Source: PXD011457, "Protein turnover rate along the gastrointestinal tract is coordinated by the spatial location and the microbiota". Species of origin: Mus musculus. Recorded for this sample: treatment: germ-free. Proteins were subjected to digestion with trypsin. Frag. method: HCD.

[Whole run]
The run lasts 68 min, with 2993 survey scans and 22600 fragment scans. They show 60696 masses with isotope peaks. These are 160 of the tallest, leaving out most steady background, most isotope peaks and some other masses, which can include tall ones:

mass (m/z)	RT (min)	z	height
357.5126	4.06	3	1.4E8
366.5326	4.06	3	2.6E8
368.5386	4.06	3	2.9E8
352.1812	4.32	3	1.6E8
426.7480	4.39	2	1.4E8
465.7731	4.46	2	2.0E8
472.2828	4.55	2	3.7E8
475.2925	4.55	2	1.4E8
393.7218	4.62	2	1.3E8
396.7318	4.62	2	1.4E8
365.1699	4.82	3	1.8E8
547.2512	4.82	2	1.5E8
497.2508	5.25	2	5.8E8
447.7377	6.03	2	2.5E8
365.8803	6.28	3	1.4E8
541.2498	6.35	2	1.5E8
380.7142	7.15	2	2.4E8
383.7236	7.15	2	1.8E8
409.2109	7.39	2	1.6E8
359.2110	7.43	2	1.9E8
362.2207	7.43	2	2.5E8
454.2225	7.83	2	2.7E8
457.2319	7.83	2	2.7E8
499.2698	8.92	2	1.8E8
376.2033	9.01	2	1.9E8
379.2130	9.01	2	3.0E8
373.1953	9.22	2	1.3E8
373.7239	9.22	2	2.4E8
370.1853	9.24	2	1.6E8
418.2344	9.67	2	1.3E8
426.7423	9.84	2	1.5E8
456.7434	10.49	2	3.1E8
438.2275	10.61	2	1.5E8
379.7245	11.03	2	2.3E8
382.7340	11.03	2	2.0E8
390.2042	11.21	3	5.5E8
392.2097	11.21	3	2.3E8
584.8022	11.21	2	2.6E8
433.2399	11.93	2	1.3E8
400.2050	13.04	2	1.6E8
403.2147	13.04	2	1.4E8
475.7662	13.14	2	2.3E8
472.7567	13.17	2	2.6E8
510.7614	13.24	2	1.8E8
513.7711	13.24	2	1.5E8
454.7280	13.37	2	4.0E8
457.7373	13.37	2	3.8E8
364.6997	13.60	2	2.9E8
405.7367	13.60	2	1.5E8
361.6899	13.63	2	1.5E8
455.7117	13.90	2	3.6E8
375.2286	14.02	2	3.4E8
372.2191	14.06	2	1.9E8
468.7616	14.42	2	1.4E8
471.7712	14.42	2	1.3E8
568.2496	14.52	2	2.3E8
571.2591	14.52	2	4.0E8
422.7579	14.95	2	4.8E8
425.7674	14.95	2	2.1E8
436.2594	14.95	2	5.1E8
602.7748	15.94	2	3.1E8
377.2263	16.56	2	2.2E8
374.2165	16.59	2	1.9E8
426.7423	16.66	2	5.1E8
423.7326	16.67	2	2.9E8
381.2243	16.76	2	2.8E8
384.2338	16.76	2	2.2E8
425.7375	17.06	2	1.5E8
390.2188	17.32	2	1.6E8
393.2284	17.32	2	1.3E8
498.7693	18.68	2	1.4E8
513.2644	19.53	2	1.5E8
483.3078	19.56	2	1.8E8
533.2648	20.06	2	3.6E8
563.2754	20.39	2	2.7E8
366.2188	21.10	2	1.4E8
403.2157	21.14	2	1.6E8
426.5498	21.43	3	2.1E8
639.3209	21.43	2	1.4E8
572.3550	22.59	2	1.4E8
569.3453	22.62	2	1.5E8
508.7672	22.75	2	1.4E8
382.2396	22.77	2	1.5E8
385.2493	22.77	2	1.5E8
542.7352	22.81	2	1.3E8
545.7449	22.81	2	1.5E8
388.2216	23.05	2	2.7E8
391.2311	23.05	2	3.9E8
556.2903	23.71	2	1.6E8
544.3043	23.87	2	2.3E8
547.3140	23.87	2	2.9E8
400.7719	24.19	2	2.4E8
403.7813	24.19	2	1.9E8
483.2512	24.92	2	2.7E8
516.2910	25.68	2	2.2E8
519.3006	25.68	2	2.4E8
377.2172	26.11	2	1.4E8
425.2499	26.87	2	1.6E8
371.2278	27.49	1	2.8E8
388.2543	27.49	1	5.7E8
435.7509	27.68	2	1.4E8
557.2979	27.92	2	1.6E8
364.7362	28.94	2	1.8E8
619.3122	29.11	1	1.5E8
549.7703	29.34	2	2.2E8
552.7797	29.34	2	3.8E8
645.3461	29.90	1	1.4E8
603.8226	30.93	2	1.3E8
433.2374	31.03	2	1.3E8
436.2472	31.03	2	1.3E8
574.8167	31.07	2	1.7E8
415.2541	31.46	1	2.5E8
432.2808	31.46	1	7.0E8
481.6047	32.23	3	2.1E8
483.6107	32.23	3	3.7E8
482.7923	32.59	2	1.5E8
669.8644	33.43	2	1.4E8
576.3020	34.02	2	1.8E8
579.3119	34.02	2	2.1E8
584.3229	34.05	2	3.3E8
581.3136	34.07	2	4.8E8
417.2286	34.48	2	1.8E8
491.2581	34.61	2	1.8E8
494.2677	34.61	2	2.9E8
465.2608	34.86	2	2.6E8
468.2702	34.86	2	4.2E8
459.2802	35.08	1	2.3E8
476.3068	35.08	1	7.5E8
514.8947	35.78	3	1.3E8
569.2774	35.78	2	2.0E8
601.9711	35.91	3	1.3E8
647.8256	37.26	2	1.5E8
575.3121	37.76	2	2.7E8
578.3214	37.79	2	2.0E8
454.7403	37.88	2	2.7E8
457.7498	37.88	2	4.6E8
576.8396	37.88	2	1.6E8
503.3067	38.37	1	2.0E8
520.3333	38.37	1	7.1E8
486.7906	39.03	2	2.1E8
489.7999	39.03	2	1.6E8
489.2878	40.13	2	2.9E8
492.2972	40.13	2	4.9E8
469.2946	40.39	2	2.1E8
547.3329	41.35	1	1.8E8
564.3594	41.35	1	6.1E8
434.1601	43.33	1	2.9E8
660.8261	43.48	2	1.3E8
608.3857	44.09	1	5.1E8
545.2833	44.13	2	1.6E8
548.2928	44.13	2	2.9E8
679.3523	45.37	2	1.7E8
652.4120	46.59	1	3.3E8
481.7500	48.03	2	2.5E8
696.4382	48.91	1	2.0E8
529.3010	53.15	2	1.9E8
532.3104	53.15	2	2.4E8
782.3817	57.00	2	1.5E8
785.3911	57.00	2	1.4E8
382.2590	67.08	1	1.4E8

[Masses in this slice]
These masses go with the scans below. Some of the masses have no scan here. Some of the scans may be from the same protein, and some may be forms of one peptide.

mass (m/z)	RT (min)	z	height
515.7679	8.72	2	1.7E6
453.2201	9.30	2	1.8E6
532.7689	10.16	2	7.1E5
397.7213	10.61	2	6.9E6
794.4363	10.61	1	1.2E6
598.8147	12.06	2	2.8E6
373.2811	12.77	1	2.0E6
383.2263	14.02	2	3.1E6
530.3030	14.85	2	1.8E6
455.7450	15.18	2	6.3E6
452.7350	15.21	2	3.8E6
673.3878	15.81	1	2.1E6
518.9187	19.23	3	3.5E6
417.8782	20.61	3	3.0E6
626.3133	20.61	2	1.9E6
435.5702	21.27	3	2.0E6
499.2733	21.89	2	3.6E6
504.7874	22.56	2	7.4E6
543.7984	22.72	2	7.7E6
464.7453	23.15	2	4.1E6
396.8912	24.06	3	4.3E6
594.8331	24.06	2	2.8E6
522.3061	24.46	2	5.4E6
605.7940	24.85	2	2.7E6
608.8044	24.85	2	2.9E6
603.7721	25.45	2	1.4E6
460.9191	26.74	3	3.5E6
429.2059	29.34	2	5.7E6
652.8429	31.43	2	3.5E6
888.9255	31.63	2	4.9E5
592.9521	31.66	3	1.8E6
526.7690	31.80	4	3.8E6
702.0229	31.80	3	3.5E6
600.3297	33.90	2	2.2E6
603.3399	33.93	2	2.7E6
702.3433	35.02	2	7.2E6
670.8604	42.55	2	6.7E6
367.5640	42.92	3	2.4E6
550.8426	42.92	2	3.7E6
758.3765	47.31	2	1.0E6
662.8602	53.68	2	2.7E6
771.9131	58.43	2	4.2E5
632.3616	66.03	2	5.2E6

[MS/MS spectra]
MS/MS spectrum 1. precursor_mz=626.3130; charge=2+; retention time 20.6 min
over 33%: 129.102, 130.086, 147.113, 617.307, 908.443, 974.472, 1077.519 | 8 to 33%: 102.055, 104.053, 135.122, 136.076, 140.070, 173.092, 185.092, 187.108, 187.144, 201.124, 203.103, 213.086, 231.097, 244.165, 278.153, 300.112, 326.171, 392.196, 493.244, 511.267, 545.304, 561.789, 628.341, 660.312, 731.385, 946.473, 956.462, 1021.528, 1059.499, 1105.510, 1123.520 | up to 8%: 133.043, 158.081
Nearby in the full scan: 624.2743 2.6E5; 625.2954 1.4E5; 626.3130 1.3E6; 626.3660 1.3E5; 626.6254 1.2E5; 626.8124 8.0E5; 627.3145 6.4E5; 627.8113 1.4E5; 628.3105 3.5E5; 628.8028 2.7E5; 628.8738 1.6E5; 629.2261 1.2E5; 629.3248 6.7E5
Rank 1: ETIC(cam)RVTGGMK [confident]
Marked peaks:
- 147.113: y1
- 278.153: y2
- 392.196: y4
- 493.244: y5
- 908.443: y8
- 1021.528: y9
- 511.267: y9²⁺
- 561.789: y10²⁺
- 231.097: b2
- 660.312: b5
- 974.472: b9
- 1105.510: b10
- 129.102: y1-H2O
- 130.086: y1-NH3
- 731.385: y7-NH3
- 213.086: b2-H2O
- 326.171: b3-H2O
- 956.462: b9-H2O
- 102.055: a1
- 203.103: a2
- 946.473: a9
- 1077.519: a10
- 617.307: parent-H2O²⁺
- 201.124: int. VT
- 104.053: Imm-M
- 133.043: Imm-C(cam)

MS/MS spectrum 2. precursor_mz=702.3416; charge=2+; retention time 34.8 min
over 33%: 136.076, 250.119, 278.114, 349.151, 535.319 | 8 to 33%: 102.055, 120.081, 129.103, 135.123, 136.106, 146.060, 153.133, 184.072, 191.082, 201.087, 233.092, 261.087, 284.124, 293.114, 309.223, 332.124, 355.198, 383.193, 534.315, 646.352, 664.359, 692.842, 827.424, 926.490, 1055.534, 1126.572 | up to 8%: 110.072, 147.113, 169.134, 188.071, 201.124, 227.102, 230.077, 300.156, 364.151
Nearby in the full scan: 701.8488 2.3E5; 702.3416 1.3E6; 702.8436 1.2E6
Rank 1: NYAEVYEPEGVK(+6) [confident]
Marked peaks:
- 153.133: y1
- 309.223: y3
- 535.319: y5
- 664.359: y6
- 827.424: y7
- 926.490: y8
- 1055.534: y9
- 1126.572: y10
- 278.114: b2
- 349.151: b3
- 135.123: y1-H2O
- 136.106: y1-NH3
- 646.352: y6-H2O
- 261.087: b2-NH3
- 332.124: b3-NH3
- 250.119: a2
- 201.087: int. AE
- 227.102: int. EP
- 284.124: int. PEG
- 293.114: int. YE
- 300.156: int. AEV
- 364.151: int. YAE
- 383.193: int. PEGV
- 102.055: Imm-E
- 136.076: Imm-Y

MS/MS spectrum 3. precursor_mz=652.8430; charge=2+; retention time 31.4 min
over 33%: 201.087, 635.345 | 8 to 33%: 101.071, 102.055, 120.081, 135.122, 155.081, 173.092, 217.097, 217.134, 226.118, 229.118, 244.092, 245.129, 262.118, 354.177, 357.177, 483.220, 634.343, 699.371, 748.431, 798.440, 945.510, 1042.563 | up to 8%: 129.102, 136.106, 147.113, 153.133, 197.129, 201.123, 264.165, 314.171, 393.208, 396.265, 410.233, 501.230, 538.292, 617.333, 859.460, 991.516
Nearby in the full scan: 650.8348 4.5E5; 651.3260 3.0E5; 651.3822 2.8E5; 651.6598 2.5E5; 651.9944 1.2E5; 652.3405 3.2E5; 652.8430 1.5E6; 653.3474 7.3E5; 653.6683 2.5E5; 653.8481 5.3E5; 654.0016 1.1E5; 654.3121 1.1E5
Rank 1: AELDQLPGAQEK(+6) [confident]
Marked peaks:
- 153.133: y1
- 410.233: y3
- 538.292: y5
- 635.345: y6
- 748.431: y7
- 991.516: y9
- 201.087: b2
- 314.171: b3
- 135.122: y1-H2O
- 136.106: y1-NH3
- 264.165: y2-H2O
- 393.208: y3-NH3
- 859.460: y8-NH3
- 173.092: a2
- 155.081: int. PG
- 201.123: int. LD-CO
- 226.118: int. PGA
- 229.118: int. LD
- 244.092: int. DQ
- 354.177: int. PGAQ
- 357.177: int. LDQ
- 483.220: int. PGAQE
- 101.071: Imm-Q
- 102.055: Imm-E

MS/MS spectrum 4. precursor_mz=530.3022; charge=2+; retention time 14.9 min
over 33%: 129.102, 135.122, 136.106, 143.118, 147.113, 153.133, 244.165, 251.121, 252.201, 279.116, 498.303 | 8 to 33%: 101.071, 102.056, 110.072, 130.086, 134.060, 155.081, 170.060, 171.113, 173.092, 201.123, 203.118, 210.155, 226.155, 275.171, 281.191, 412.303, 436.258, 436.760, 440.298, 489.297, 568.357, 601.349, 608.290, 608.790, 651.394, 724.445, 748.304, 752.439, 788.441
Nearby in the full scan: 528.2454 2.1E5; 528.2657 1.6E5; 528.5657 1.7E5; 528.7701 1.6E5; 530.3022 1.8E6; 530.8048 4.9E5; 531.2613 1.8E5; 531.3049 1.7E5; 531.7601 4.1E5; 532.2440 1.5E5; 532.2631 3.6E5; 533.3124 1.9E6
Rank 1: RGLIQM(ox)TPK [confident]
Marked peaks:
- 147.113: y1
- 244.165: y2
- 440.298: b4
- 568.357: b5
- 129.102: y1-H2O
- 130.086: y1-NH3
- 226.155: y2-H2O
- 651.394: b6-CH4SO
- 752.439: b7-CH4SO
- 412.303: a4
- 498.303: parent-CH4SO²⁺
- 101.071: Imm-Q

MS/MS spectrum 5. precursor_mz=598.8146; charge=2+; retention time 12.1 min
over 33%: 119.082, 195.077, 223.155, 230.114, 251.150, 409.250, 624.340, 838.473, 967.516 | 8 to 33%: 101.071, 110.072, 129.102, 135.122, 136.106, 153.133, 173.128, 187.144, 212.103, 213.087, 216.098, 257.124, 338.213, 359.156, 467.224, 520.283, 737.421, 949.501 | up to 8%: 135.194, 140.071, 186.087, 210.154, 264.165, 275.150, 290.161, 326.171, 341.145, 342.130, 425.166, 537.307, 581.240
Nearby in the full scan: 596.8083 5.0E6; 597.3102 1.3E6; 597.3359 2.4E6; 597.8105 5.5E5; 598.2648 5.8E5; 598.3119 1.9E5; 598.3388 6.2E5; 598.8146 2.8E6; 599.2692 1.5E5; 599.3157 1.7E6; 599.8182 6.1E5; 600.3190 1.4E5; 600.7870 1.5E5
Rank 1: TQETLSQAGQK(+6) [confident]
Marked peaks:
- 153.133: y1
- 338.213: y3
- 409.250: y4
- 537.307: y5
- 624.340: y6
- 737.421: y7
- 838.473: y8
- 967.516: y9
- 230.114: b2
- 359.156: b3
- 135.122: y1-H2O
- 136.106: y1-NH3
- 264.165: y2-NH3
- 520.283: y5-NH3
- 949.501: y9-H2O
- 212.103: b2-H2O
- 213.087: b2-NH3
- 341.145: b3-H2O
- 342.130: b3-NH3
- 186.087: int. GQ
- 216.098: int. SQ
- 257.124: int. QAG
- 101.071: Imm-Q

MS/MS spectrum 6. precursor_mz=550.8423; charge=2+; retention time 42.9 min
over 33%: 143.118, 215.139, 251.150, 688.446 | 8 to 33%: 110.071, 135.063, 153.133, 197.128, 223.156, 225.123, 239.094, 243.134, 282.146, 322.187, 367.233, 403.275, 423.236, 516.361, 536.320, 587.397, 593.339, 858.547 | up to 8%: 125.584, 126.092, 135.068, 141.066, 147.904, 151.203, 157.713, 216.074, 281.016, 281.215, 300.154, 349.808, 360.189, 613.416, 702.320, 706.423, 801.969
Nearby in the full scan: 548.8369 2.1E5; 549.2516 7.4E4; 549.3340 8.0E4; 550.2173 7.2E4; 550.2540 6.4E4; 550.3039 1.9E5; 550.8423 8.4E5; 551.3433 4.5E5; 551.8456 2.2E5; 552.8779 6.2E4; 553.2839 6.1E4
Rank 1: ELGITALHIK(+6) [confident]
Marked peaks:
- 153.133: y1
- 403.275: y3
- 516.361: y4
- 587.397: y5
- 688.446: y6
- 858.547: y8
- 243.134: b2
- 300.154: b3
- 225.123: b2-H2O
- 282.146: b3-H2O
- 215.139: a2
- 223.156: int. LH-CO
- 251.150: int. LH
- 322.187: int. ALH
- 423.236: int. TALH
- 110.071: Imm-H

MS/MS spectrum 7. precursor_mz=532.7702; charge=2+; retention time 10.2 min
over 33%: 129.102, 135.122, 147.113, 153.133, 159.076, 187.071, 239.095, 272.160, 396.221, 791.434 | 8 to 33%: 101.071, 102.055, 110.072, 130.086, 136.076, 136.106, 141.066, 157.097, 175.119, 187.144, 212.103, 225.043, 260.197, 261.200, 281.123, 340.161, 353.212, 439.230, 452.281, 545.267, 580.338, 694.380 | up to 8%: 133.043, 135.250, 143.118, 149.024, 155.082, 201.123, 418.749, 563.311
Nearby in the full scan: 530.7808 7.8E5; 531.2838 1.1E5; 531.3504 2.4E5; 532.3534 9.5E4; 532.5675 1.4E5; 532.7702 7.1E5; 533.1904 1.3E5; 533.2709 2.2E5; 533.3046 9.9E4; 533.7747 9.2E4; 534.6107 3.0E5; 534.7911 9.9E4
Rank 1: DASPNQVAEK(+6) [confident]
Marked peaks:
- 153.133: y1
- 353.212: y3
- 452.281: y4
- 580.338: y5
- 694.380: y6
- 791.434: y7
- 396.221: y7²⁺
- 187.071: b2
- 135.122: y1-H2O
- 136.106: y1-NH3
- 563.311: y5-NH3
- 159.076: a2
- 212.103: int. PN
- 340.161: int. PNQ
- 439.230: int. PNQV
- 101.071: Imm-Q
- 102.055: Imm-E

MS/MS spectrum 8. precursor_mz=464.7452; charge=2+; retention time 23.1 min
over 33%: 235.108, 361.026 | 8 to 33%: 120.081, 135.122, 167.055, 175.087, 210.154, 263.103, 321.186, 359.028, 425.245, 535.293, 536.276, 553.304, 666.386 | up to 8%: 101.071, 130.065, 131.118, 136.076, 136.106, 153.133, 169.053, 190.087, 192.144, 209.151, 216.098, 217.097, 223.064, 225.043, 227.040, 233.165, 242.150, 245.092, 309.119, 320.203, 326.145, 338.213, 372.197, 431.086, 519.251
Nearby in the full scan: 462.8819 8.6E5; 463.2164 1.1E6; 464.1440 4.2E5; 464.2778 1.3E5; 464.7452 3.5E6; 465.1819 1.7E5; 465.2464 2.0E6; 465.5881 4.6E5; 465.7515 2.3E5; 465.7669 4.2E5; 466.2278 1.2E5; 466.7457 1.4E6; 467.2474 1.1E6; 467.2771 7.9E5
Rank 1: DFLQSQGK(+6) [confident]
Marked peaks:
- 153.133: y1
- 210.154: y2
- 338.213: y3
- 425.245: y4
- 553.304: y5
- 666.386: y6
- 263.103: b2
- 135.122: y1-H2O
- 136.106: y1-NH3
- 192.144: y2-H2O
- 320.203: y3-H2O
- 321.186: y3-NH3
- 535.293: y5-H2O
- 536.276: y5-NH3
- 245.092: b2-H2O
- 235.108: a2
- 216.098: int. QS
- 242.150: int. LQ
- 101.071: Imm-Q
- 120.081: Imm-F

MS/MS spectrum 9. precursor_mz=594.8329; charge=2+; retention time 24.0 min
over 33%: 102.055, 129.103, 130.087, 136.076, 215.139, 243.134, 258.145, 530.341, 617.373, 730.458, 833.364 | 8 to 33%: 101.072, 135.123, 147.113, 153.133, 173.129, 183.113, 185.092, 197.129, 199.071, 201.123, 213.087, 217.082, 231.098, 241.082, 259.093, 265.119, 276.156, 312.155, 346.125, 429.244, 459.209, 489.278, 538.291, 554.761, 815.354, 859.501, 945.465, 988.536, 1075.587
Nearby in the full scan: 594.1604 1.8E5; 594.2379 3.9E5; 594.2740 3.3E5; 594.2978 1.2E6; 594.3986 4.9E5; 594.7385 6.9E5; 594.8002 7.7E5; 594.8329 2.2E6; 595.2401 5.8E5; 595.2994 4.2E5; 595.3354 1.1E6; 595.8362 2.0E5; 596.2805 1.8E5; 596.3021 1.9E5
Rank 1: LSEELSGGRLK [confident]
Marked peaks:
- 147.113: y1
- 530.341: y5
- 617.373: y6
- 730.458: y7
- 859.501: y8
- 988.536: y9
- 538.291: y10²⁺
- 201.123: b2
- 459.209: b4
- 129.103: y1-H2O
- 130.087: y1-NH3
- 183.113: b2-H2O
- 312.155: b3-H2O
- 173.129: a2
- 258.145: int. LSG
- 346.125: int. SEE
- 102.055: Imm-E

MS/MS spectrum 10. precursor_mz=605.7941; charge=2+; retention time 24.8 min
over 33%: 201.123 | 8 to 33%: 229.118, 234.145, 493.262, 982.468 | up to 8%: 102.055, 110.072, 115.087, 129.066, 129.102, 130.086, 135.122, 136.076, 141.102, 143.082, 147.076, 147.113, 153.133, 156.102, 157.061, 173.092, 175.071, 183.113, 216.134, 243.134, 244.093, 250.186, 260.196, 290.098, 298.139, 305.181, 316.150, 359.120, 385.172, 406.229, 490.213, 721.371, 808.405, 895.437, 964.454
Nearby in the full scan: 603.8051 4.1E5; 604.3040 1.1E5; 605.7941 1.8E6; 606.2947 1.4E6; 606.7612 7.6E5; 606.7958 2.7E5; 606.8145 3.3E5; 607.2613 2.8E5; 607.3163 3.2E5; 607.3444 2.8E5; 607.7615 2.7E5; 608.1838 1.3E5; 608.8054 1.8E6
Rank 1: DLSSSDLSTASK [confident]
Marked peaks:
- 147.113: y1
- 234.145: y2
- 305.181: y3
- 406.229: y4
- 493.262: y5
- 721.371: y7
- 808.405: y8
- 895.437: y9
- 982.468: y10
- 229.118: b2
- 316.150: b3
- 490.213: b5
- 129.102: y1-H2O
- 130.086: y1-NH3
- 216.134: y2-H2O
- 964.454: y10-H2O
- 298.139: b3-H2O
- 385.172: b4-H2O
- 201.123: a2
- 147.076: int. SS-CO
- 157.061: int. SS-H2O
- 173.092: int. TA
- 175.071: int. SS
- 290.098: int. SSD

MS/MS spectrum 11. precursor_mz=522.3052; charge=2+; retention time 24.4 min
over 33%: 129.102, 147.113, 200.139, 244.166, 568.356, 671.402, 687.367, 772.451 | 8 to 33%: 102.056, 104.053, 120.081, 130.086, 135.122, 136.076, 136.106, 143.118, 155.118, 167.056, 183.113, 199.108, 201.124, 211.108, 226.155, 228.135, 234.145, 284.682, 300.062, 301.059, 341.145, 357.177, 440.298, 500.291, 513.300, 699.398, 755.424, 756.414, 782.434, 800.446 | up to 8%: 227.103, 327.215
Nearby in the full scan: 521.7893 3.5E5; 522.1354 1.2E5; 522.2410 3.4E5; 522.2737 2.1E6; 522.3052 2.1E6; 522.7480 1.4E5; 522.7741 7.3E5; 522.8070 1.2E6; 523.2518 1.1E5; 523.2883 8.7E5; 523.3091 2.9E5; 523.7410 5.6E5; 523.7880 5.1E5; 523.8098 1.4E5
Relative to scan 4, this peptide measures about 15.99 Da lighter. Shared peaks include that scan's b4, b5, y1 and y2.
Rank 1: RGLIQMTPK [confident]
Marked peaks:
- 147.113: y1
- 244.166: y2
- 327.215: b3
- 440.298: b4
- 568.356: b5
- 284.682: b5²⁺
- 699.398: b6
- 800.446: b7
- 129.102: y1-H2O
- 130.086: y1-NH3
- 226.155: y2-H2O
- 782.434: b7-H2O
- 671.402: a6
- 772.451: a7
- 513.300: parent-H2O²⁺
- 104.053: Imm-M

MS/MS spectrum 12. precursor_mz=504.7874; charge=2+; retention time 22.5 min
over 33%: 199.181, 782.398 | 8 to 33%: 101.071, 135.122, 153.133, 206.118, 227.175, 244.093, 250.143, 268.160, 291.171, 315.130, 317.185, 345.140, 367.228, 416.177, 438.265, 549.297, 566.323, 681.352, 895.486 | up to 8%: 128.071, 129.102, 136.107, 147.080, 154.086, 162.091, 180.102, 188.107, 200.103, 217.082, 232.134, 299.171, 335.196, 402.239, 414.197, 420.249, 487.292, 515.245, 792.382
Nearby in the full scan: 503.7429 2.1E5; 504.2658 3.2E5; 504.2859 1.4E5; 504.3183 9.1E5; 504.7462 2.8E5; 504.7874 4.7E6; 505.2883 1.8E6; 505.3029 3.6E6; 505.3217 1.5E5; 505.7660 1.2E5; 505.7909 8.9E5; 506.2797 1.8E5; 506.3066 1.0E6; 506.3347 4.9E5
Rank 1: LLTDQAVDK(+6) [confident]
Marked peaks:
- 153.133: y1
- 268.160: y2
- 367.228: y3
- 438.265: y4
- 566.323: y5
- 681.352: y6
- 782.398: y7
- 895.486: y8
- 227.175: b2
- 135.122: y1-H2O
- 136.107: y1-NH3
- 549.297: y5-NH3
- 199.181: a2
- 200.103: int. QA
- 217.082: int. TD
- 244.093: int. DQ
- 299.171: int. QAV
- 315.130: int. DQA
- 345.140: int. TDQ
- 414.197: int. DQAV
- 416.177: int. TDQA
- 101.071: Imm-Q

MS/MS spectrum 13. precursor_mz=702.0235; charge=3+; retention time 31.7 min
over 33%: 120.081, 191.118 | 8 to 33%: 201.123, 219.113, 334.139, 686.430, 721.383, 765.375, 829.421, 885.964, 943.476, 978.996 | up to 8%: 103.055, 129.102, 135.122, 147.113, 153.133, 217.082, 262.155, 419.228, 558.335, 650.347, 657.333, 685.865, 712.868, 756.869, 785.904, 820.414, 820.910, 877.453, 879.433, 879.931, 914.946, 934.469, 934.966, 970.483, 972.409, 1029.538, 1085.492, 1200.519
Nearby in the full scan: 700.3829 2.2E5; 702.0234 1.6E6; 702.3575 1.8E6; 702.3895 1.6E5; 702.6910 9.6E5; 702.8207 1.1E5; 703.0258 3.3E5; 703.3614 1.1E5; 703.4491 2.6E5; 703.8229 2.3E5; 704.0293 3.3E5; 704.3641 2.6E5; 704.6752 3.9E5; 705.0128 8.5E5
Rank 1: FADLSEAANRNNDALRQAK [confident]
Marked peaks:
- 147.113: y1
- 686.430: y6
- 1029.538: y9
- 650.347: y11²⁺
- 685.865: y12²⁺
- 721.383: y13²⁺
- 785.904: y14²⁺
- 829.421: y15²⁺
- 885.964: y16²⁺
- 943.476: y17²⁺
- 978.996: y18²⁺
- 219.113: b2
- 334.139: b3
- 879.931: b16²⁺
- 129.102: y1-H2O
- 201.123: y2-NH3
- 712.868: y13-NH3²⁺
- 820.414: y15-H2O²⁺
- 820.910: y15-NH3²⁺
- 877.453: y16-NH3²⁺
- 934.469: y17-H2O²⁺
- 191.118: a2
- 217.082: int. SE
- 120.081: Imm-F
- 934.966: y17-H2O²⁺ isotope

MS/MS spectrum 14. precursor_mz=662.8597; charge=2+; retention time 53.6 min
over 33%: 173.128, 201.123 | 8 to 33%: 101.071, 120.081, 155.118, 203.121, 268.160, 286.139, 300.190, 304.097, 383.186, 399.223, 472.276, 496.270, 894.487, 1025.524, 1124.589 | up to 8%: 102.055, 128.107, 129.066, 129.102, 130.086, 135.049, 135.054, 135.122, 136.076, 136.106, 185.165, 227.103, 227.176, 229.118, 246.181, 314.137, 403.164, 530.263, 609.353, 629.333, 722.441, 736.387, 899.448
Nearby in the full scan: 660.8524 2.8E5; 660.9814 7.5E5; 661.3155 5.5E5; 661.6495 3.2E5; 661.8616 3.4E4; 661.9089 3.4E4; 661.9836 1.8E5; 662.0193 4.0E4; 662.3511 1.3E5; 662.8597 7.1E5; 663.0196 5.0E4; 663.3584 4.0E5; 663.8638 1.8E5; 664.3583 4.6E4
Rank 1: TVVMGDLLIDDK(+6) [confident]
Marked peaks:
- 268.160: y2
- 383.186: y3
- 496.270: y4
- 609.353: y5
- 722.441: y6
- 894.487: y8
- 1025.524: y9
- 1124.589: y10
- 201.123: b2
- 300.190: b3
- 135.122: y1-H2O
- 136.106: y1-NH3
- 173.128: a2
- 227.176: int. LL
- 229.118: int. DL
- 286.139: int. GDL
- 304.097: int. MGD
- 399.223: int. GDLL
- 403.164: int. VMGD

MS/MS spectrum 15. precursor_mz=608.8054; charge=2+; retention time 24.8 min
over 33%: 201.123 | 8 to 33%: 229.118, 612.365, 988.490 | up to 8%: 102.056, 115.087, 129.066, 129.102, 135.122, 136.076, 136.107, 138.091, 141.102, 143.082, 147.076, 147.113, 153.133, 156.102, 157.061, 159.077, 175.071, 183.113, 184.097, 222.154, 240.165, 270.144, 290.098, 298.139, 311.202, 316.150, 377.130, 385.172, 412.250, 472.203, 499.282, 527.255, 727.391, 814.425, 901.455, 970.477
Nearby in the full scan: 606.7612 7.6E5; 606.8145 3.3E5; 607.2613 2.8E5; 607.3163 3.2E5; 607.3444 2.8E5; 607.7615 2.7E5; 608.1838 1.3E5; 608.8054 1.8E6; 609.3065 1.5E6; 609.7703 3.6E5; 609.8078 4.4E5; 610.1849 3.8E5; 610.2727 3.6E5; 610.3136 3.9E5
Relative to scan 10, this peptide measures about 6.02 Da heavier. Shared peaks include scan 10's b2 and b3. Shifted by that mass: scan 10's y1 to 153.133, y2 to 240.165, y3 to 311.202, y4 to 412.250, y5 to 499.282.
Rank 1: DLSSSDLSTASK(+6) [confident]
Marked peaks:
- 153.133: y1
- 240.165: y2
- 311.202: y3
- 412.250: y4
- 499.282: y5
- 612.365: y6
- 727.391: y7
- 814.425: y8
- 901.455: y9
- 988.490: y10
- 229.118: b2
- 316.150: b3
- 135.122: y1-H2O
- 136.107: y1-NH3
- 222.154: y2-H2O
- 970.477: y10-H2O
- 298.139: b3-H2O
- 385.172: b4-H2O
- 472.203: b5-H2O
- 201.123: a2
- 147.076: int. SS-CO
- 157.061: int. SS-H2O
- 159.077: int. AS
- 175.071: int. SS
- 290.098: int. SSD
- 377.130: int. SSSD

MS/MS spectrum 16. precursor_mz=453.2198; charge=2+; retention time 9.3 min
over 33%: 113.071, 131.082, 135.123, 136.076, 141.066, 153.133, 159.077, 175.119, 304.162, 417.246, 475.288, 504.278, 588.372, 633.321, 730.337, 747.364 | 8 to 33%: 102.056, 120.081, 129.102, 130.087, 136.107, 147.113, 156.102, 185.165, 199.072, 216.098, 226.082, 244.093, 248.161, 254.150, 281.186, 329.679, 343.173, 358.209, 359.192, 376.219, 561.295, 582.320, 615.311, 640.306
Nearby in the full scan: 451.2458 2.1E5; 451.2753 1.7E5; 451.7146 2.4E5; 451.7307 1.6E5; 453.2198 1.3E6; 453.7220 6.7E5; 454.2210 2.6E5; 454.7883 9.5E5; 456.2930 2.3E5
Rank 1: GTNESLER [confident]
Marked peaks:
- 175.119: y1
- 304.162: y2
- 417.246: y3
- 504.278: y4
- 633.321: y5
- 747.364: y6
- 159.077: b2
- 615.311: y5-H2O
- 730.337: y6-NH3
- 141.066: b2-H2O
- 131.082: a2
- 216.098: int. TN
- 226.082: int. NE-H2O
- 244.093: int. NE
- 102.056: Imm-E

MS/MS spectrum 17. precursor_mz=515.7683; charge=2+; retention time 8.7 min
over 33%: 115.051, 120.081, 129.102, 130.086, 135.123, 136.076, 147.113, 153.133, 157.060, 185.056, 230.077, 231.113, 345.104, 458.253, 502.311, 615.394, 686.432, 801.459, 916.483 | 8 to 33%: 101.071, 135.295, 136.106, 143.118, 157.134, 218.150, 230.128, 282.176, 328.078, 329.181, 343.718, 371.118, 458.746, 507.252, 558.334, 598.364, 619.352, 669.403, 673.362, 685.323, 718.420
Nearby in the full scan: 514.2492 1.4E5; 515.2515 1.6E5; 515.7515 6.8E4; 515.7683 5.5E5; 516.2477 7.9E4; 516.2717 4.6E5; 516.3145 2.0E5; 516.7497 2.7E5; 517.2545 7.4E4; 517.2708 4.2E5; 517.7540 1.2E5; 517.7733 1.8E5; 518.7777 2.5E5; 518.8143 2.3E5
Rank 1: NN(deam)DALRQAK [leaning] / N(deam)NDALRQAK [doubtful]
Localization is not certain.
Marked peaks, assuming the first:
- 147.113: y1
- 218.150: y2
- 502.311: y4
- 615.394: y5
- 686.432: y6
- 343.718: y6²⁺
- 801.459: y7
- 916.483: y8
- 458.746: y8²⁺
- 230.077: b2
- 345.104: b3
- 685.323: b6
- 129.102: y1-H2O
- 130.086: y1-NH3
- 329.181: y3-NH3
- 598.364: y5-NH3
- 669.403: y6-NH3
- 328.078: b3-NH3
- 507.252: parent-NH3²⁺
- 101.071: Imm-Q

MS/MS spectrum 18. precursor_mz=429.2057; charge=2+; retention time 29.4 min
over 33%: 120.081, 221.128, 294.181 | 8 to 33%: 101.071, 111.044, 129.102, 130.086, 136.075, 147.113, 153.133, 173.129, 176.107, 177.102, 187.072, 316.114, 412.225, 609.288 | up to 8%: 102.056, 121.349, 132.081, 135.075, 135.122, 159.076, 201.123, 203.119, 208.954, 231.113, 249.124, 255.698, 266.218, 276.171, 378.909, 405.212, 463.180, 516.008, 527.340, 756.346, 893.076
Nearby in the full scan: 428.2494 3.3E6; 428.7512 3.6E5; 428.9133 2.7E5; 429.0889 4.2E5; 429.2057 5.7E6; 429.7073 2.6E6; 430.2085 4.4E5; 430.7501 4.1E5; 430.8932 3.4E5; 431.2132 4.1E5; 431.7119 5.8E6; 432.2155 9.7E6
Rank 1: TFGEEFK [fairly confident]
Marked peaks:
- 147.113: y1
- 294.181: y2
- 609.288: y5
- 249.124: b2
- 129.102: y1-H2O
- 130.086: y1-NH3
- 276.171: y2-H2O
- 405.212: y3-H2O
- 231.113: b2-H2O
- 221.128: a2
- 159.076: int. GE-CO
- 187.072: int. GE
- 316.114: int. GEE
- 463.180: int. FGEE
- 102.056: Imm-E
- 120.081: Imm-F

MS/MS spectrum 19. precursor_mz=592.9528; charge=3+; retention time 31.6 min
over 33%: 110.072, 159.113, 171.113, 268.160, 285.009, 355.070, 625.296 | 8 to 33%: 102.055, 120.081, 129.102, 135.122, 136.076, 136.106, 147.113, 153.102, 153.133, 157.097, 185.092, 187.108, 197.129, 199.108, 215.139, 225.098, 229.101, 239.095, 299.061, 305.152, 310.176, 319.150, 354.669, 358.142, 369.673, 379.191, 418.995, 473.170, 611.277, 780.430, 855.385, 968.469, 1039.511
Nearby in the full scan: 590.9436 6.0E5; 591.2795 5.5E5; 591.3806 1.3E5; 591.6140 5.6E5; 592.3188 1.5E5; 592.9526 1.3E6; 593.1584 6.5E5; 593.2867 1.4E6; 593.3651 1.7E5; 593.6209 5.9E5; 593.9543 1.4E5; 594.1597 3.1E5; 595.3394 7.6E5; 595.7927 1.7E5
Rank 1: TPSVESHALTEPMEDK(+6) [fairly confident]
Marked peaks:
- 153.133: y1
- 268.160: y2
- 625.296: y5
- 855.385: y7
- 968.469: y8
- 1039.511: y9
- 199.108: b2
- 369.673: b7²⁺
- 135.122: y1-H2O
- 136.106: y1-NH3
- 379.191: y3-H2O
- 171.113: a2
- 358.142: int. EPM
- 473.170: int. PMED
- 102.055: Imm-E
- 110.072: Imm-H

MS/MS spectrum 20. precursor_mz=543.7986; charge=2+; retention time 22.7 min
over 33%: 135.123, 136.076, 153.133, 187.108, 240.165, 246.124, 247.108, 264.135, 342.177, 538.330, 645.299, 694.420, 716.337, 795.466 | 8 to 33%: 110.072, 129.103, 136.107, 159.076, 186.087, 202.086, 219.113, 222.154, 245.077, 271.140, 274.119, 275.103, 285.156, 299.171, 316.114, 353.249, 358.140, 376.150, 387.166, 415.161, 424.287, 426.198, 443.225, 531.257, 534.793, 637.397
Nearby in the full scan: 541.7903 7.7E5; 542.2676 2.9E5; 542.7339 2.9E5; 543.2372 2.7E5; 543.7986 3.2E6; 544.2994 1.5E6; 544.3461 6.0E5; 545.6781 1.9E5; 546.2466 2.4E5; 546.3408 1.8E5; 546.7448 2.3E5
Rank 1: QYTGVNAISK(+6) [confident]
Marked peaks:
- 153.133: y1
- 240.165: y2
- 353.249: y3
- 424.287: y4
- 538.330: y5
- 637.397: y6
- 694.420: y7
- 795.466: y8
- 135.123: y1-H2O
- 136.107: y1-NH3
- 222.154: y2-H2O
- 274.119: b2-H2O
- 275.103: b2-NH3
- 376.150: b3-NH3
- 531.257: b5-H2O
- 645.299: b6-H2O
- 716.337: b7-H2O
- 264.135: a2
- 534.793: parent-H2O²⁺
- 159.076: int. TG
- 186.087: int. NA
- 271.140: int. GVN
- 285.156: int. VNA
- 299.171: int. NAI
- 342.177: int. GVNA
- 136.076: Imm-Y

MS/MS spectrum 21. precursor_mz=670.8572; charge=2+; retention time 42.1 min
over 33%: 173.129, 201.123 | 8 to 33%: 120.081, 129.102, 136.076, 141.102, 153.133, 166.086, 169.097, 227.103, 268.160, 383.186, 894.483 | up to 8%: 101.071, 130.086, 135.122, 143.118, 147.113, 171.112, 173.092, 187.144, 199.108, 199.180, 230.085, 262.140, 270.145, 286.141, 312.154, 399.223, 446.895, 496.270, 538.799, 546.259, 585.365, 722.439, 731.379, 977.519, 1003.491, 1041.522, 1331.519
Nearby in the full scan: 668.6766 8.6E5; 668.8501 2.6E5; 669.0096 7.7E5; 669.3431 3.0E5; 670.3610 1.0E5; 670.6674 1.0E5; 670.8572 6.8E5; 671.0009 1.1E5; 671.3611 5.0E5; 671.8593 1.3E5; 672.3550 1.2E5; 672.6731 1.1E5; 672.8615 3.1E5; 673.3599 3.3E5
Against scan 14, this peptide measures about 16.00 Da heavier. Shared peaks include that scan's b2, y2, y3, y4, y6 and y8. Shifted by that mass: that scan's y9 to 1041.522.
Rank 1: TVVM(ox)GDLLIDDK(+6) [confident]
Marked peaks:
- 153.133: y1
- 268.160: y2
- 383.186: y3
- 496.270: y4
- 722.439: y6
- 894.483: y8
- 1041.522: y9
- 201.123: b2
- 135.122: y1-H2O
- 977.519: y9-CH4SO
- 173.129: a2
- 286.141: int. GDL
- 399.223: int. GDLL

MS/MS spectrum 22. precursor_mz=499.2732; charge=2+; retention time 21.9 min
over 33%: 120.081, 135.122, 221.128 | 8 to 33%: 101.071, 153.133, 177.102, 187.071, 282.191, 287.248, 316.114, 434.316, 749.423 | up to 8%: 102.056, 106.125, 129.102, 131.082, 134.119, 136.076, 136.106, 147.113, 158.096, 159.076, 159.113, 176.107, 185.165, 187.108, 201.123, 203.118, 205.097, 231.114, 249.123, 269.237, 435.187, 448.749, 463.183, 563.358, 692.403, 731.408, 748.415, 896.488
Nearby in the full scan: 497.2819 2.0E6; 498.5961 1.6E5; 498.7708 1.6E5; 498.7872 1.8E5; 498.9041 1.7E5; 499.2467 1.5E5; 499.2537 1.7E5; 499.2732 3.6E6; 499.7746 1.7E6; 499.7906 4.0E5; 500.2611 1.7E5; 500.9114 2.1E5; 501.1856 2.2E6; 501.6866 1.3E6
Compared with scan 18, this peptide measures about 140.13 Da heavier. Shared peaks include scan 18's b2. Shifted by that mass: that scan's y1 to 287.248 (y2 here), y2 to 434.316 (y3 here), y5 to 749.423 (y6 here).
Rank 1: TFGEEFK(+6)K(+6) [confident]
Marked peaks:
- 153.133: y1
- 287.248: y2
- 434.316: y3
- 563.358: y4
- 692.403: y5
- 749.423: y6
- 896.488: y7
- 448.749: y7²⁺
- 249.123: b2
- 435.187: b4
- 135.122: y1-H2O
- 136.106: y1-NH3
- 269.237: y2-H2O
- 731.408: y6-H2O
- 231.114: b2-H2O
- 221.128: a2
- 159.076: int. GE-CO
- 177.102: int. FG-CO
- 187.071: int. GE
- 205.097: int. FG
- 282.191: int. FK(+6)
- 316.114: int. GEE
- 463.183: int. FGEE
- 102.056: Imm-E
- 120.081: Imm-F

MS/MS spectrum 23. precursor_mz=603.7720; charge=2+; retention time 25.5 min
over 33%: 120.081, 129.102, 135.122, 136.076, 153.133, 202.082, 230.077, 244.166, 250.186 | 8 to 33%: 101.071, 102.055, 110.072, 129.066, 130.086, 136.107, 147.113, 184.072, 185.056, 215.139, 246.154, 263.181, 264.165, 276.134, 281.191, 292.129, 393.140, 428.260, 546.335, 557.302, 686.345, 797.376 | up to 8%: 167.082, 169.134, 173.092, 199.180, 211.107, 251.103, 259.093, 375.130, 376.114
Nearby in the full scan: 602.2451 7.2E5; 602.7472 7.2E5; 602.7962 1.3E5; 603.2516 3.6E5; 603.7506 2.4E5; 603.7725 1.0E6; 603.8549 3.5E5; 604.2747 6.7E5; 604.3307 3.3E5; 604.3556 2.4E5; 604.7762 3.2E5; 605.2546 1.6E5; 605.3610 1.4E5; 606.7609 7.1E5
Rank 1: NDYQEEFQK(+6) [confident]
Marked peaks:
- 153.133: y1
- 281.191: y2
- 428.260: y3
- 557.302: y4
- 686.345: y5
- 230.077: b2
- 393.140: b3
- 135.122: y1-H2O
- 136.107: y1-NH3
- 263.181: y2-H2O
- 264.165: y2-NH3
- 797.376: y6-NH3
- 375.130: b3-H2O
- 376.114: b3-NH3
- 202.082: a2
- 259.093: int. EE
- 276.134: int. FQ
- 292.129: int. YQ
- 101.071: Imm-Q
- 102.055: Imm-E
- 120.081: Imm-F
- 136.076: Imm-Y

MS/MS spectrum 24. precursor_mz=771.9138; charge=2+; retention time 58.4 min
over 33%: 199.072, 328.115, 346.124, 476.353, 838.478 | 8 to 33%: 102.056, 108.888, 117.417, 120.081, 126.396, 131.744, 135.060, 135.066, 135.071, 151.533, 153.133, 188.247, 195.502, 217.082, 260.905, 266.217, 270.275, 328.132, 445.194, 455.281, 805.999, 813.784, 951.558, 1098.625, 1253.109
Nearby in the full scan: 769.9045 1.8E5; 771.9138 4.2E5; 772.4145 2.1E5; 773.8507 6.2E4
Rank 1: DTEVFIC(cam)TTPLLK(+6) [confident]
Marked peaks:
- 153.133: y1
- 266.217: y2
- 476.353: y4
- 838.478: y7
- 951.558: y8
- 1098.625: y9
- 217.082: b2
- 346.124: b3
- 445.194: b4
- 199.072: b2-H2O
- 328.115: b3-H2O
- 102.056: Imm-E
- 120.081: Imm-F

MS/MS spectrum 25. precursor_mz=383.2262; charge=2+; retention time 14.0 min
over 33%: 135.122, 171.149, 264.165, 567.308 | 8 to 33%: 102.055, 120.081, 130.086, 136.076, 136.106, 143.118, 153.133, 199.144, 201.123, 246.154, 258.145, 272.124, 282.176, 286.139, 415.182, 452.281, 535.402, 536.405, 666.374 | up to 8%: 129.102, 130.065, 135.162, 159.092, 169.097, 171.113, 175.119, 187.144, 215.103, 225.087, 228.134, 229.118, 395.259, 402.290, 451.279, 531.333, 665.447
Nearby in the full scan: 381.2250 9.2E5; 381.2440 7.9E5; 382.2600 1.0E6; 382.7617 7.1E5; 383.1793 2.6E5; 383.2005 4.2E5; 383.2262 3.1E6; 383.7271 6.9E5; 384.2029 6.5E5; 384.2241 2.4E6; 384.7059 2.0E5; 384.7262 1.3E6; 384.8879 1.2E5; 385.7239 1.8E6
Rank 1: VVDGLEK(+6) [confident]
Marked peaks:
- 153.133: y1
- 282.176: y2
- 395.259: y3
- 452.281: y4
- 567.308: y5
- 666.374: y6
- 199.144: b2
- 135.122: y1-H2O
- 136.106: y1-NH3
- 264.165: y2-H2O
- 171.149: a2
- 143.118: int. GL-CO
- 171.113: int. GL
- 215.103: int. VD
- 272.124: int. VDG
- 286.139: int. DGL
- 415.182: int. DGLE
- 102.055: Imm-E

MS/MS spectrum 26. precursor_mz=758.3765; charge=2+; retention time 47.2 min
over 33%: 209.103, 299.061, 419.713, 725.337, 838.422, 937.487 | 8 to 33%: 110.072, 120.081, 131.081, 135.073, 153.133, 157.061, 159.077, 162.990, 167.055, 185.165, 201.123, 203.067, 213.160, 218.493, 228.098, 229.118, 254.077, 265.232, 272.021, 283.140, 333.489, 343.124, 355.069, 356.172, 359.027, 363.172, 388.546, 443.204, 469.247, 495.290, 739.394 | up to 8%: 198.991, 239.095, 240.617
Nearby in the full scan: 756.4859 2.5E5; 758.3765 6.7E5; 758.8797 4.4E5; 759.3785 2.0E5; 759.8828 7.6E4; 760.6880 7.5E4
Rank 1: AHFSPANIVIDSSAS [leaning]
Marked peaks:
- 209.103: b2
- 356.172: b3
- 443.204: b4
- 725.337: b7
- 363.172: b7²⁺
- 838.422: b8
- 419.713: b8²⁺
- 937.487: b9
- 469.247: b9²⁺
- 159.077: y2-H2O
- 185.165: int. IV-CO
- 201.123: int. ID-CO
- 203.067: int. DS
- 213.160: int. IV
- 229.118: int. ID
- 283.140: int. PAN
- 495.290: int. PANIV
- 110.072: Imm-H
- 120.081: Imm-F

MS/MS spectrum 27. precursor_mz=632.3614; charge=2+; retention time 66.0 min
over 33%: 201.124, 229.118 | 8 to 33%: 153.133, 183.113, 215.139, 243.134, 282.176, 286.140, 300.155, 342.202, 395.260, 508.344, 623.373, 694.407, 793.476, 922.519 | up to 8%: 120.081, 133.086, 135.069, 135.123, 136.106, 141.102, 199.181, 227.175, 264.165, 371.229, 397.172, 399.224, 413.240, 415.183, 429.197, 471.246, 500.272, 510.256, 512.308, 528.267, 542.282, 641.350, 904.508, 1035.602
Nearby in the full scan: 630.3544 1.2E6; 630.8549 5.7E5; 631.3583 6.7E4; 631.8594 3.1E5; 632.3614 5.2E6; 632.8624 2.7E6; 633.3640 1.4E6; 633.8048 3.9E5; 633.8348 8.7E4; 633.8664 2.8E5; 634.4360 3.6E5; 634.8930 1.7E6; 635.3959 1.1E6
Rank 1: DLLEVADILEK(+6) [confident]
Marked peaks:
- 153.133: y1
- 282.176: y2
- 395.260: y3
- 508.344: y4
- 623.373: y5
- 694.407: y6
- 793.476: y7
- 922.519: y8
- 1035.602: y9
- 229.118: b2
- 342.202: b3
- 471.246: b4
- 641.350: b6
- 135.123: y1-H2O
- 136.106: y1-NH3
- 264.165: y2-H2O
- 904.508: y8-H2O
- 201.124: a2
- 199.181: int. LL-CO
- 215.139: int. LE-CO
- 227.175: int. LL
- 243.134: int. LE
- 286.140: int. VAD
- 300.155: int. EVA
- 399.224: int. VADI
- 413.240: int. LEVA
- 415.183: int. EVAD

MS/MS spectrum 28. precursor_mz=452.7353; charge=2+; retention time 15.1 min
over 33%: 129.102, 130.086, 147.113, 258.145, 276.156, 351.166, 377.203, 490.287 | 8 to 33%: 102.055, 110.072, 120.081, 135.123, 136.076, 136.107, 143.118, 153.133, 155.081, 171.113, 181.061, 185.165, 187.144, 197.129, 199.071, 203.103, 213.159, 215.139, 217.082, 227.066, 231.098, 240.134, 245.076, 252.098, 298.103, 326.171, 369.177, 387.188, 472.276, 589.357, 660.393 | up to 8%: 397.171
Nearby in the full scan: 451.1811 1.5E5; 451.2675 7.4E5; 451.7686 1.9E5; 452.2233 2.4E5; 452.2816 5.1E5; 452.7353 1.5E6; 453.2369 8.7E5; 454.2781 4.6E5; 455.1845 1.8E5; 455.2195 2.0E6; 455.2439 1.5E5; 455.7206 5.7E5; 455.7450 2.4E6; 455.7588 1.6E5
Rank 1: EDAVLTEK [confident]
Marked peaks:
- 147.113: y1
- 276.156: y2
- 377.203: y3
- 490.287: y4
- 589.357: y5
- 660.393: y6
- 245.076: b2
- 129.102: y1-H2O
- 130.086: y1-NH3
- 258.145: y2-H2O
- 472.276: y4-H2O
- 227.066: b2-H2O
- 298.103: b3-H2O
- 397.171: b4-H2O
- 102.055: a1
- 217.082: a2
- 143.118: int. AV-CO
- 171.113: int. AV
- 185.165: int. VL-CO
- 187.144: int. LT-CO
- 197.129: int. LT-H2O
- 203.103: int. TE-CO
- 213.159: int. VL
- 215.139: int. LT
- 231.098: int. TE

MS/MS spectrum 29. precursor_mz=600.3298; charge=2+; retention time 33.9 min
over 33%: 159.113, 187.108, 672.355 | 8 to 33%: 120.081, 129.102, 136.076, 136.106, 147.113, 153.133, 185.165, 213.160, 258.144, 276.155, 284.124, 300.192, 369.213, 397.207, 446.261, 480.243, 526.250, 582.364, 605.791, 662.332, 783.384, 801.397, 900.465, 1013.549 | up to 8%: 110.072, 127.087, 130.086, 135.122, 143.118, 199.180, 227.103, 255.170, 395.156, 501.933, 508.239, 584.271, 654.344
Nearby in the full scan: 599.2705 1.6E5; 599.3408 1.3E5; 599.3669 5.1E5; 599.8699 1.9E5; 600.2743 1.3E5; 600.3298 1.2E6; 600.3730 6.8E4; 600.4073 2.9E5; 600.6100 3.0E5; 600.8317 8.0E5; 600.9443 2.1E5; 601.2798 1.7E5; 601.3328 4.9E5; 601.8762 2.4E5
Rank 1: SVIVEPEGIEK [confident]
Marked peaks:
- 147.113: y1
- 276.155: y2
- 446.261: y4
- 672.355: y6
- 801.397: y7
- 900.465: y8
- 1013.549: y9
- 187.108: b2
- 300.192: b3
- 129.102: y1-H2O
- 130.086: y1-NH3
- 258.144: y2-H2O
- 654.344: y6-H2O
- 783.384: y7-H2O
- 159.113: a2
- 185.165: int. VI-CO
- 213.160: int. VI
- 227.103: int. EP
- 284.124: int. PEG
- 397.207: int. PEGI
- 526.250: int. PEGIE

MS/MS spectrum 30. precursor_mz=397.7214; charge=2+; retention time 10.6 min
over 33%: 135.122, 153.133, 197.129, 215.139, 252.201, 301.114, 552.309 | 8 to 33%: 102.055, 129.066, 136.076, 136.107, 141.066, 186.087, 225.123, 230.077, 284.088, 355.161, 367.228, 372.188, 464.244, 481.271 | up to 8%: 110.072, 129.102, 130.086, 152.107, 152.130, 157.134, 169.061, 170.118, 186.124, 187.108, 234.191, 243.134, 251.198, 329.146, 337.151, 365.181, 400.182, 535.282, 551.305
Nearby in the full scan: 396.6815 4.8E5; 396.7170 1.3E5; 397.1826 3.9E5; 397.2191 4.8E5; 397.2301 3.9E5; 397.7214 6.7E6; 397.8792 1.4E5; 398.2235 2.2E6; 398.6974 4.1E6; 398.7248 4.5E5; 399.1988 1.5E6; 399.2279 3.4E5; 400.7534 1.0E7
Rank 1: ELANDVK(+6) [confident]
Marked peaks:
- 153.133: y1
- 252.201: y2
- 367.228: y3
- 481.271: y4
- 552.309: y5
- 243.134: b2
- 135.122: y1-H2O
- 136.107: y1-NH3
- 234.191: y2-H2O
- 464.244: y4-NH3
- 535.282: y5-NH3
- 225.123: b2-H2O
- 102.055: a1
- 215.139: a2
- 186.087: int. AN
- 230.077: int. ND
- 301.114: int. AND
- 329.146: int. NDV
- 400.182: int. ANDV

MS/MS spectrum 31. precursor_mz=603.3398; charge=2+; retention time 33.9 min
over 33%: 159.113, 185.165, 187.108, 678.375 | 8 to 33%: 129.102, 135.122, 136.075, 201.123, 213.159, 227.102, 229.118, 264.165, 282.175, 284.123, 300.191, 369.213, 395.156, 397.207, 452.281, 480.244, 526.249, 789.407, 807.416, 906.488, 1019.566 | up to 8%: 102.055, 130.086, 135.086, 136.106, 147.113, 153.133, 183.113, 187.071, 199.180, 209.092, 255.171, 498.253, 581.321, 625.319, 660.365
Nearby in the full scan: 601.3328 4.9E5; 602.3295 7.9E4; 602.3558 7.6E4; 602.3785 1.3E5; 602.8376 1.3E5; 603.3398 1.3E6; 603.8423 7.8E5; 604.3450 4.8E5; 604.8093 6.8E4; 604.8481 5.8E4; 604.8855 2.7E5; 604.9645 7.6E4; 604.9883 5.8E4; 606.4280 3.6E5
Against scan 29, this peptide measures about 6.02 Da heavier. Shared peaks include scan 29's b2 and b3. Shifted by that mass: that scan's y1 to 153.133, y2 to 282.175, y4 to 452.281, y6 to 678.375, y7 to 807.416.
Rank 1: SVIVEPEGIEK(+6) [confident]
Marked peaks:
- 153.133: y1
- 282.175: y2
- 452.281: y4
- 581.321: y5
- 678.375: y6
- 807.416: y7
- 906.488: y8
- 1019.566: y9
- 187.108: b2
- 300.191: b3
- 135.122: y1-H2O
- 136.106: y1-NH3
- 264.165: y2-H2O
- 660.365: y6-H2O
- 789.407: y7-H2O
- 159.113: a2
- 185.165: int. VI-CO
- 187.071: int. EG
- 201.123: int. VE-CO
- 209.092: int. EP-H2O
- 213.159: int. VI
- 227.102: int. EP
- 229.118: int. VE
- 284.123: int. PEG
- 397.207: int. PEGI
- 526.249: int. PEGIE
- 102.055: Imm-E

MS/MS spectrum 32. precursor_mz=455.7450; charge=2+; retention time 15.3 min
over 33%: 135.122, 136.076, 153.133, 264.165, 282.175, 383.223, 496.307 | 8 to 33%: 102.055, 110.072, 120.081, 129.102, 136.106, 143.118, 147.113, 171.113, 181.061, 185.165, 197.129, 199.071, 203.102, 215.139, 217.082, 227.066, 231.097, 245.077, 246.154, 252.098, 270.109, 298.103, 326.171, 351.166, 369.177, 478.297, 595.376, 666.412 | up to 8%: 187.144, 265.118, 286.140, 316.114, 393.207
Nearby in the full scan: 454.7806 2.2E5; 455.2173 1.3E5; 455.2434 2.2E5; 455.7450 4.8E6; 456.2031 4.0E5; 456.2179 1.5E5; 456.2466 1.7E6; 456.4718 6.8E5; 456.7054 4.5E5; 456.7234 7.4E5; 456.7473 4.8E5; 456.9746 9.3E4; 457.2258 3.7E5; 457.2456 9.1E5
Relative to scan 28, this peptide measures about 6.02 Da heavier. Shared peaks include that scan's b2. Shifted by that mass: that scan's y1 to 153.133, y2 to 282.175, y3 to 383.223, y4 to 496.307, y5 to 595.376.
Rank 1: EDAVLTEK(+6) [confident]
Marked peaks:
- 153.133: y1
- 282.175: y2
- 383.223: y3
- 496.307: y4
- 595.376: y5
- 666.412: y6
- 245.077: b2
- 316.114: b3
- 135.122: y1-H2O
- 136.106: y1-NH3
- 264.165: y2-H2O
- 478.297: y4-H2O
- 227.066: b2-H2O
- 298.103: b3-H2O
- 102.055: a1
- 217.082: a2
- 143.118: int. AV-CO
- 171.113: int. AV
- 187.144: int. LT-CO
- 197.129: int. LT-H2O
- 203.102: int. TE-CO
- 215.139: int. LT
- 231.097: int. TE
- 286.140: int. DAV

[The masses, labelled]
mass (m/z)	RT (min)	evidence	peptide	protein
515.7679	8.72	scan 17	NN(deam)DALRQAK (site uncertain)	Vim (or a close relative)
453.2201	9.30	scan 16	GTNESLER	Vim (or a close relative)
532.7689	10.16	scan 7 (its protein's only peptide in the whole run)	DASPNQVAEK(+6)	Emc8 (rests on one peptide)
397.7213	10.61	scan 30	ELANDVK(+6)	Qsox1
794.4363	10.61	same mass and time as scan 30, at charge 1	ELANDVK(+6)	Qsox1
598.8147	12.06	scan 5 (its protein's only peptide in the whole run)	TQETLSQAGQK(+6)	Tpd52l2 (rests on one peptide)
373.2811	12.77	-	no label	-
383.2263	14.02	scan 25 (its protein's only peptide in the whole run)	VVDGLEK(+6)	Comt (rests on one peptide)
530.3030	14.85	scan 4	RGLIQM(ox)TPK	Slc26a3
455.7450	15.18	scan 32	EDAVLTEK(+6)	Qsox1
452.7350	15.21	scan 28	EDAVLTEK	Qsox1
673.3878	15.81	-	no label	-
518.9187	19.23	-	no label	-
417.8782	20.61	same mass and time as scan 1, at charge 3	ETIC(cam)RVTGGMK	Rps14
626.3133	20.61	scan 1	ETIC(cam)RVTGGMK	Rps14
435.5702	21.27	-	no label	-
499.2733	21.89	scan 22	TFGEEFK(+6)K(+6)	Slc26a3
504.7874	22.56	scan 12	LLTDQAVDK(+6)	Pzp
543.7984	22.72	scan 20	QYTGVNAISK(+6)	Actr3
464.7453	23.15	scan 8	DFLQSQGK(+6)	Rnpep
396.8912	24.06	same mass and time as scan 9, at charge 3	LSEELSGGRLK	Actr3
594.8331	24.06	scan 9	LSEELSGGRLK	Actr3
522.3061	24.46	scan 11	RGLIQMTPK	Slc26a3
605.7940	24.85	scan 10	DLSSSDLSTASK	Pzp
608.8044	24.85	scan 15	DLSSSDLSTASK(+6)	Pzp
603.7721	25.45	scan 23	NDYQEEFQK(+6)	Rnpep
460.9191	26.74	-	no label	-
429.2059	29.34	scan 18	TFGEEFK	Slc26a3
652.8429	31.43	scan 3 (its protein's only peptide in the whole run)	AELDQLPGAQEK(+6)	Abcg2 (rests on one peptide)
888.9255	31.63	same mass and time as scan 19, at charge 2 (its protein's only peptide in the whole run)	TPSVESHALTEPMEDK(+6)	Myo15b (rests on one peptide)
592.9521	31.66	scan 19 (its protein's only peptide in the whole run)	TPSVESHALTEPMEDK(+6)	Myo15b (rests on one peptide)
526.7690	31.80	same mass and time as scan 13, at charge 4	FADLSEAANRNNDALRQAK	Vim
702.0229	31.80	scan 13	FADLSEAANRNNDALRQAK	Vim
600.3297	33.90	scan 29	SVIVEPEGIEK	Pzp
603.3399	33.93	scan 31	SVIVEPEGIEK(+6)	Pzp
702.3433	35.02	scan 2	NYAEVYEPEGVK(+6)	Slc26a3
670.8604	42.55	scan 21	TVVM(ox)GDLLIDDK(+6)	Nt5c
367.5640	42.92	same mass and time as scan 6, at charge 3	ELGITALHIK(+6)	Rps14
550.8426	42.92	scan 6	ELGITALHIK(+6)	Rps14
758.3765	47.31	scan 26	AHFSPANIVIDSSAS (uncertain)	Qsox1, if the peptide is right
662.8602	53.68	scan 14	TVVMGDLLIDDK(+6)	Nt5c
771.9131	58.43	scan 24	DTEVFIC(cam)TTPLLK(+6)	Nt5c
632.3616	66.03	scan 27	DLLEVADILEK(+6)	Grpel1

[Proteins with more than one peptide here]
- Scans 1 and 6: 2 peptides of Small ribosomal subunit protein uS11 (Rps14, P62264). These scans cover residues 51-61 and 87-96 of its 151 residues.
- Scans 2, 4, 11, 18 and 22: 4 peptides of Chloride anion exchanger (Slc26a3, Q9WVC8). These scans cover residues 20-27, 518-529 and 577-585 of its 757 residues.
- Scans 8 and 23: 2 peptides of Aminopeptidase B (Rnpep, Q8VCT3). These scans cover residues 582-590 and 593-600 of its 650 residues.
- Scans 9 and 20: 2 peptides of Actin-related protein 3 (Actr3, Q99JY9). These scans cover residues 255-264 and 349-359 of its 418 residues.
- Scans 10, 12, 15, 29 and 31: 3 peptides of Pregnancy zone protein (Pzp, Q61838). These scans cover residues 73-81, 914-924 and 1240-1251 of its 1495 residues.
- Scans 13, 16 and 17: 3 peptides of Vimentin (Vim, P20152). These scans cover residues 295-313 and 335-342 of its 466 residues. 2 of the peptides could also come from a close relative.
- Scans 14, 21 and 24: 2 peptides of 5'(3')-deoxyribonucleotidase, cytosolic type (Nt5c, Q9JM14). These scans cover residues 94-106 and 137-148 of its 200 residues.
- Scans 28, 30 and 32: 2 peptides of Sulfhydryl oxidase 1 (Qsox1, Q8BND5). These scans cover residues 85-91 and 383-390 of its 748 residues. Scan 26 may belong here too.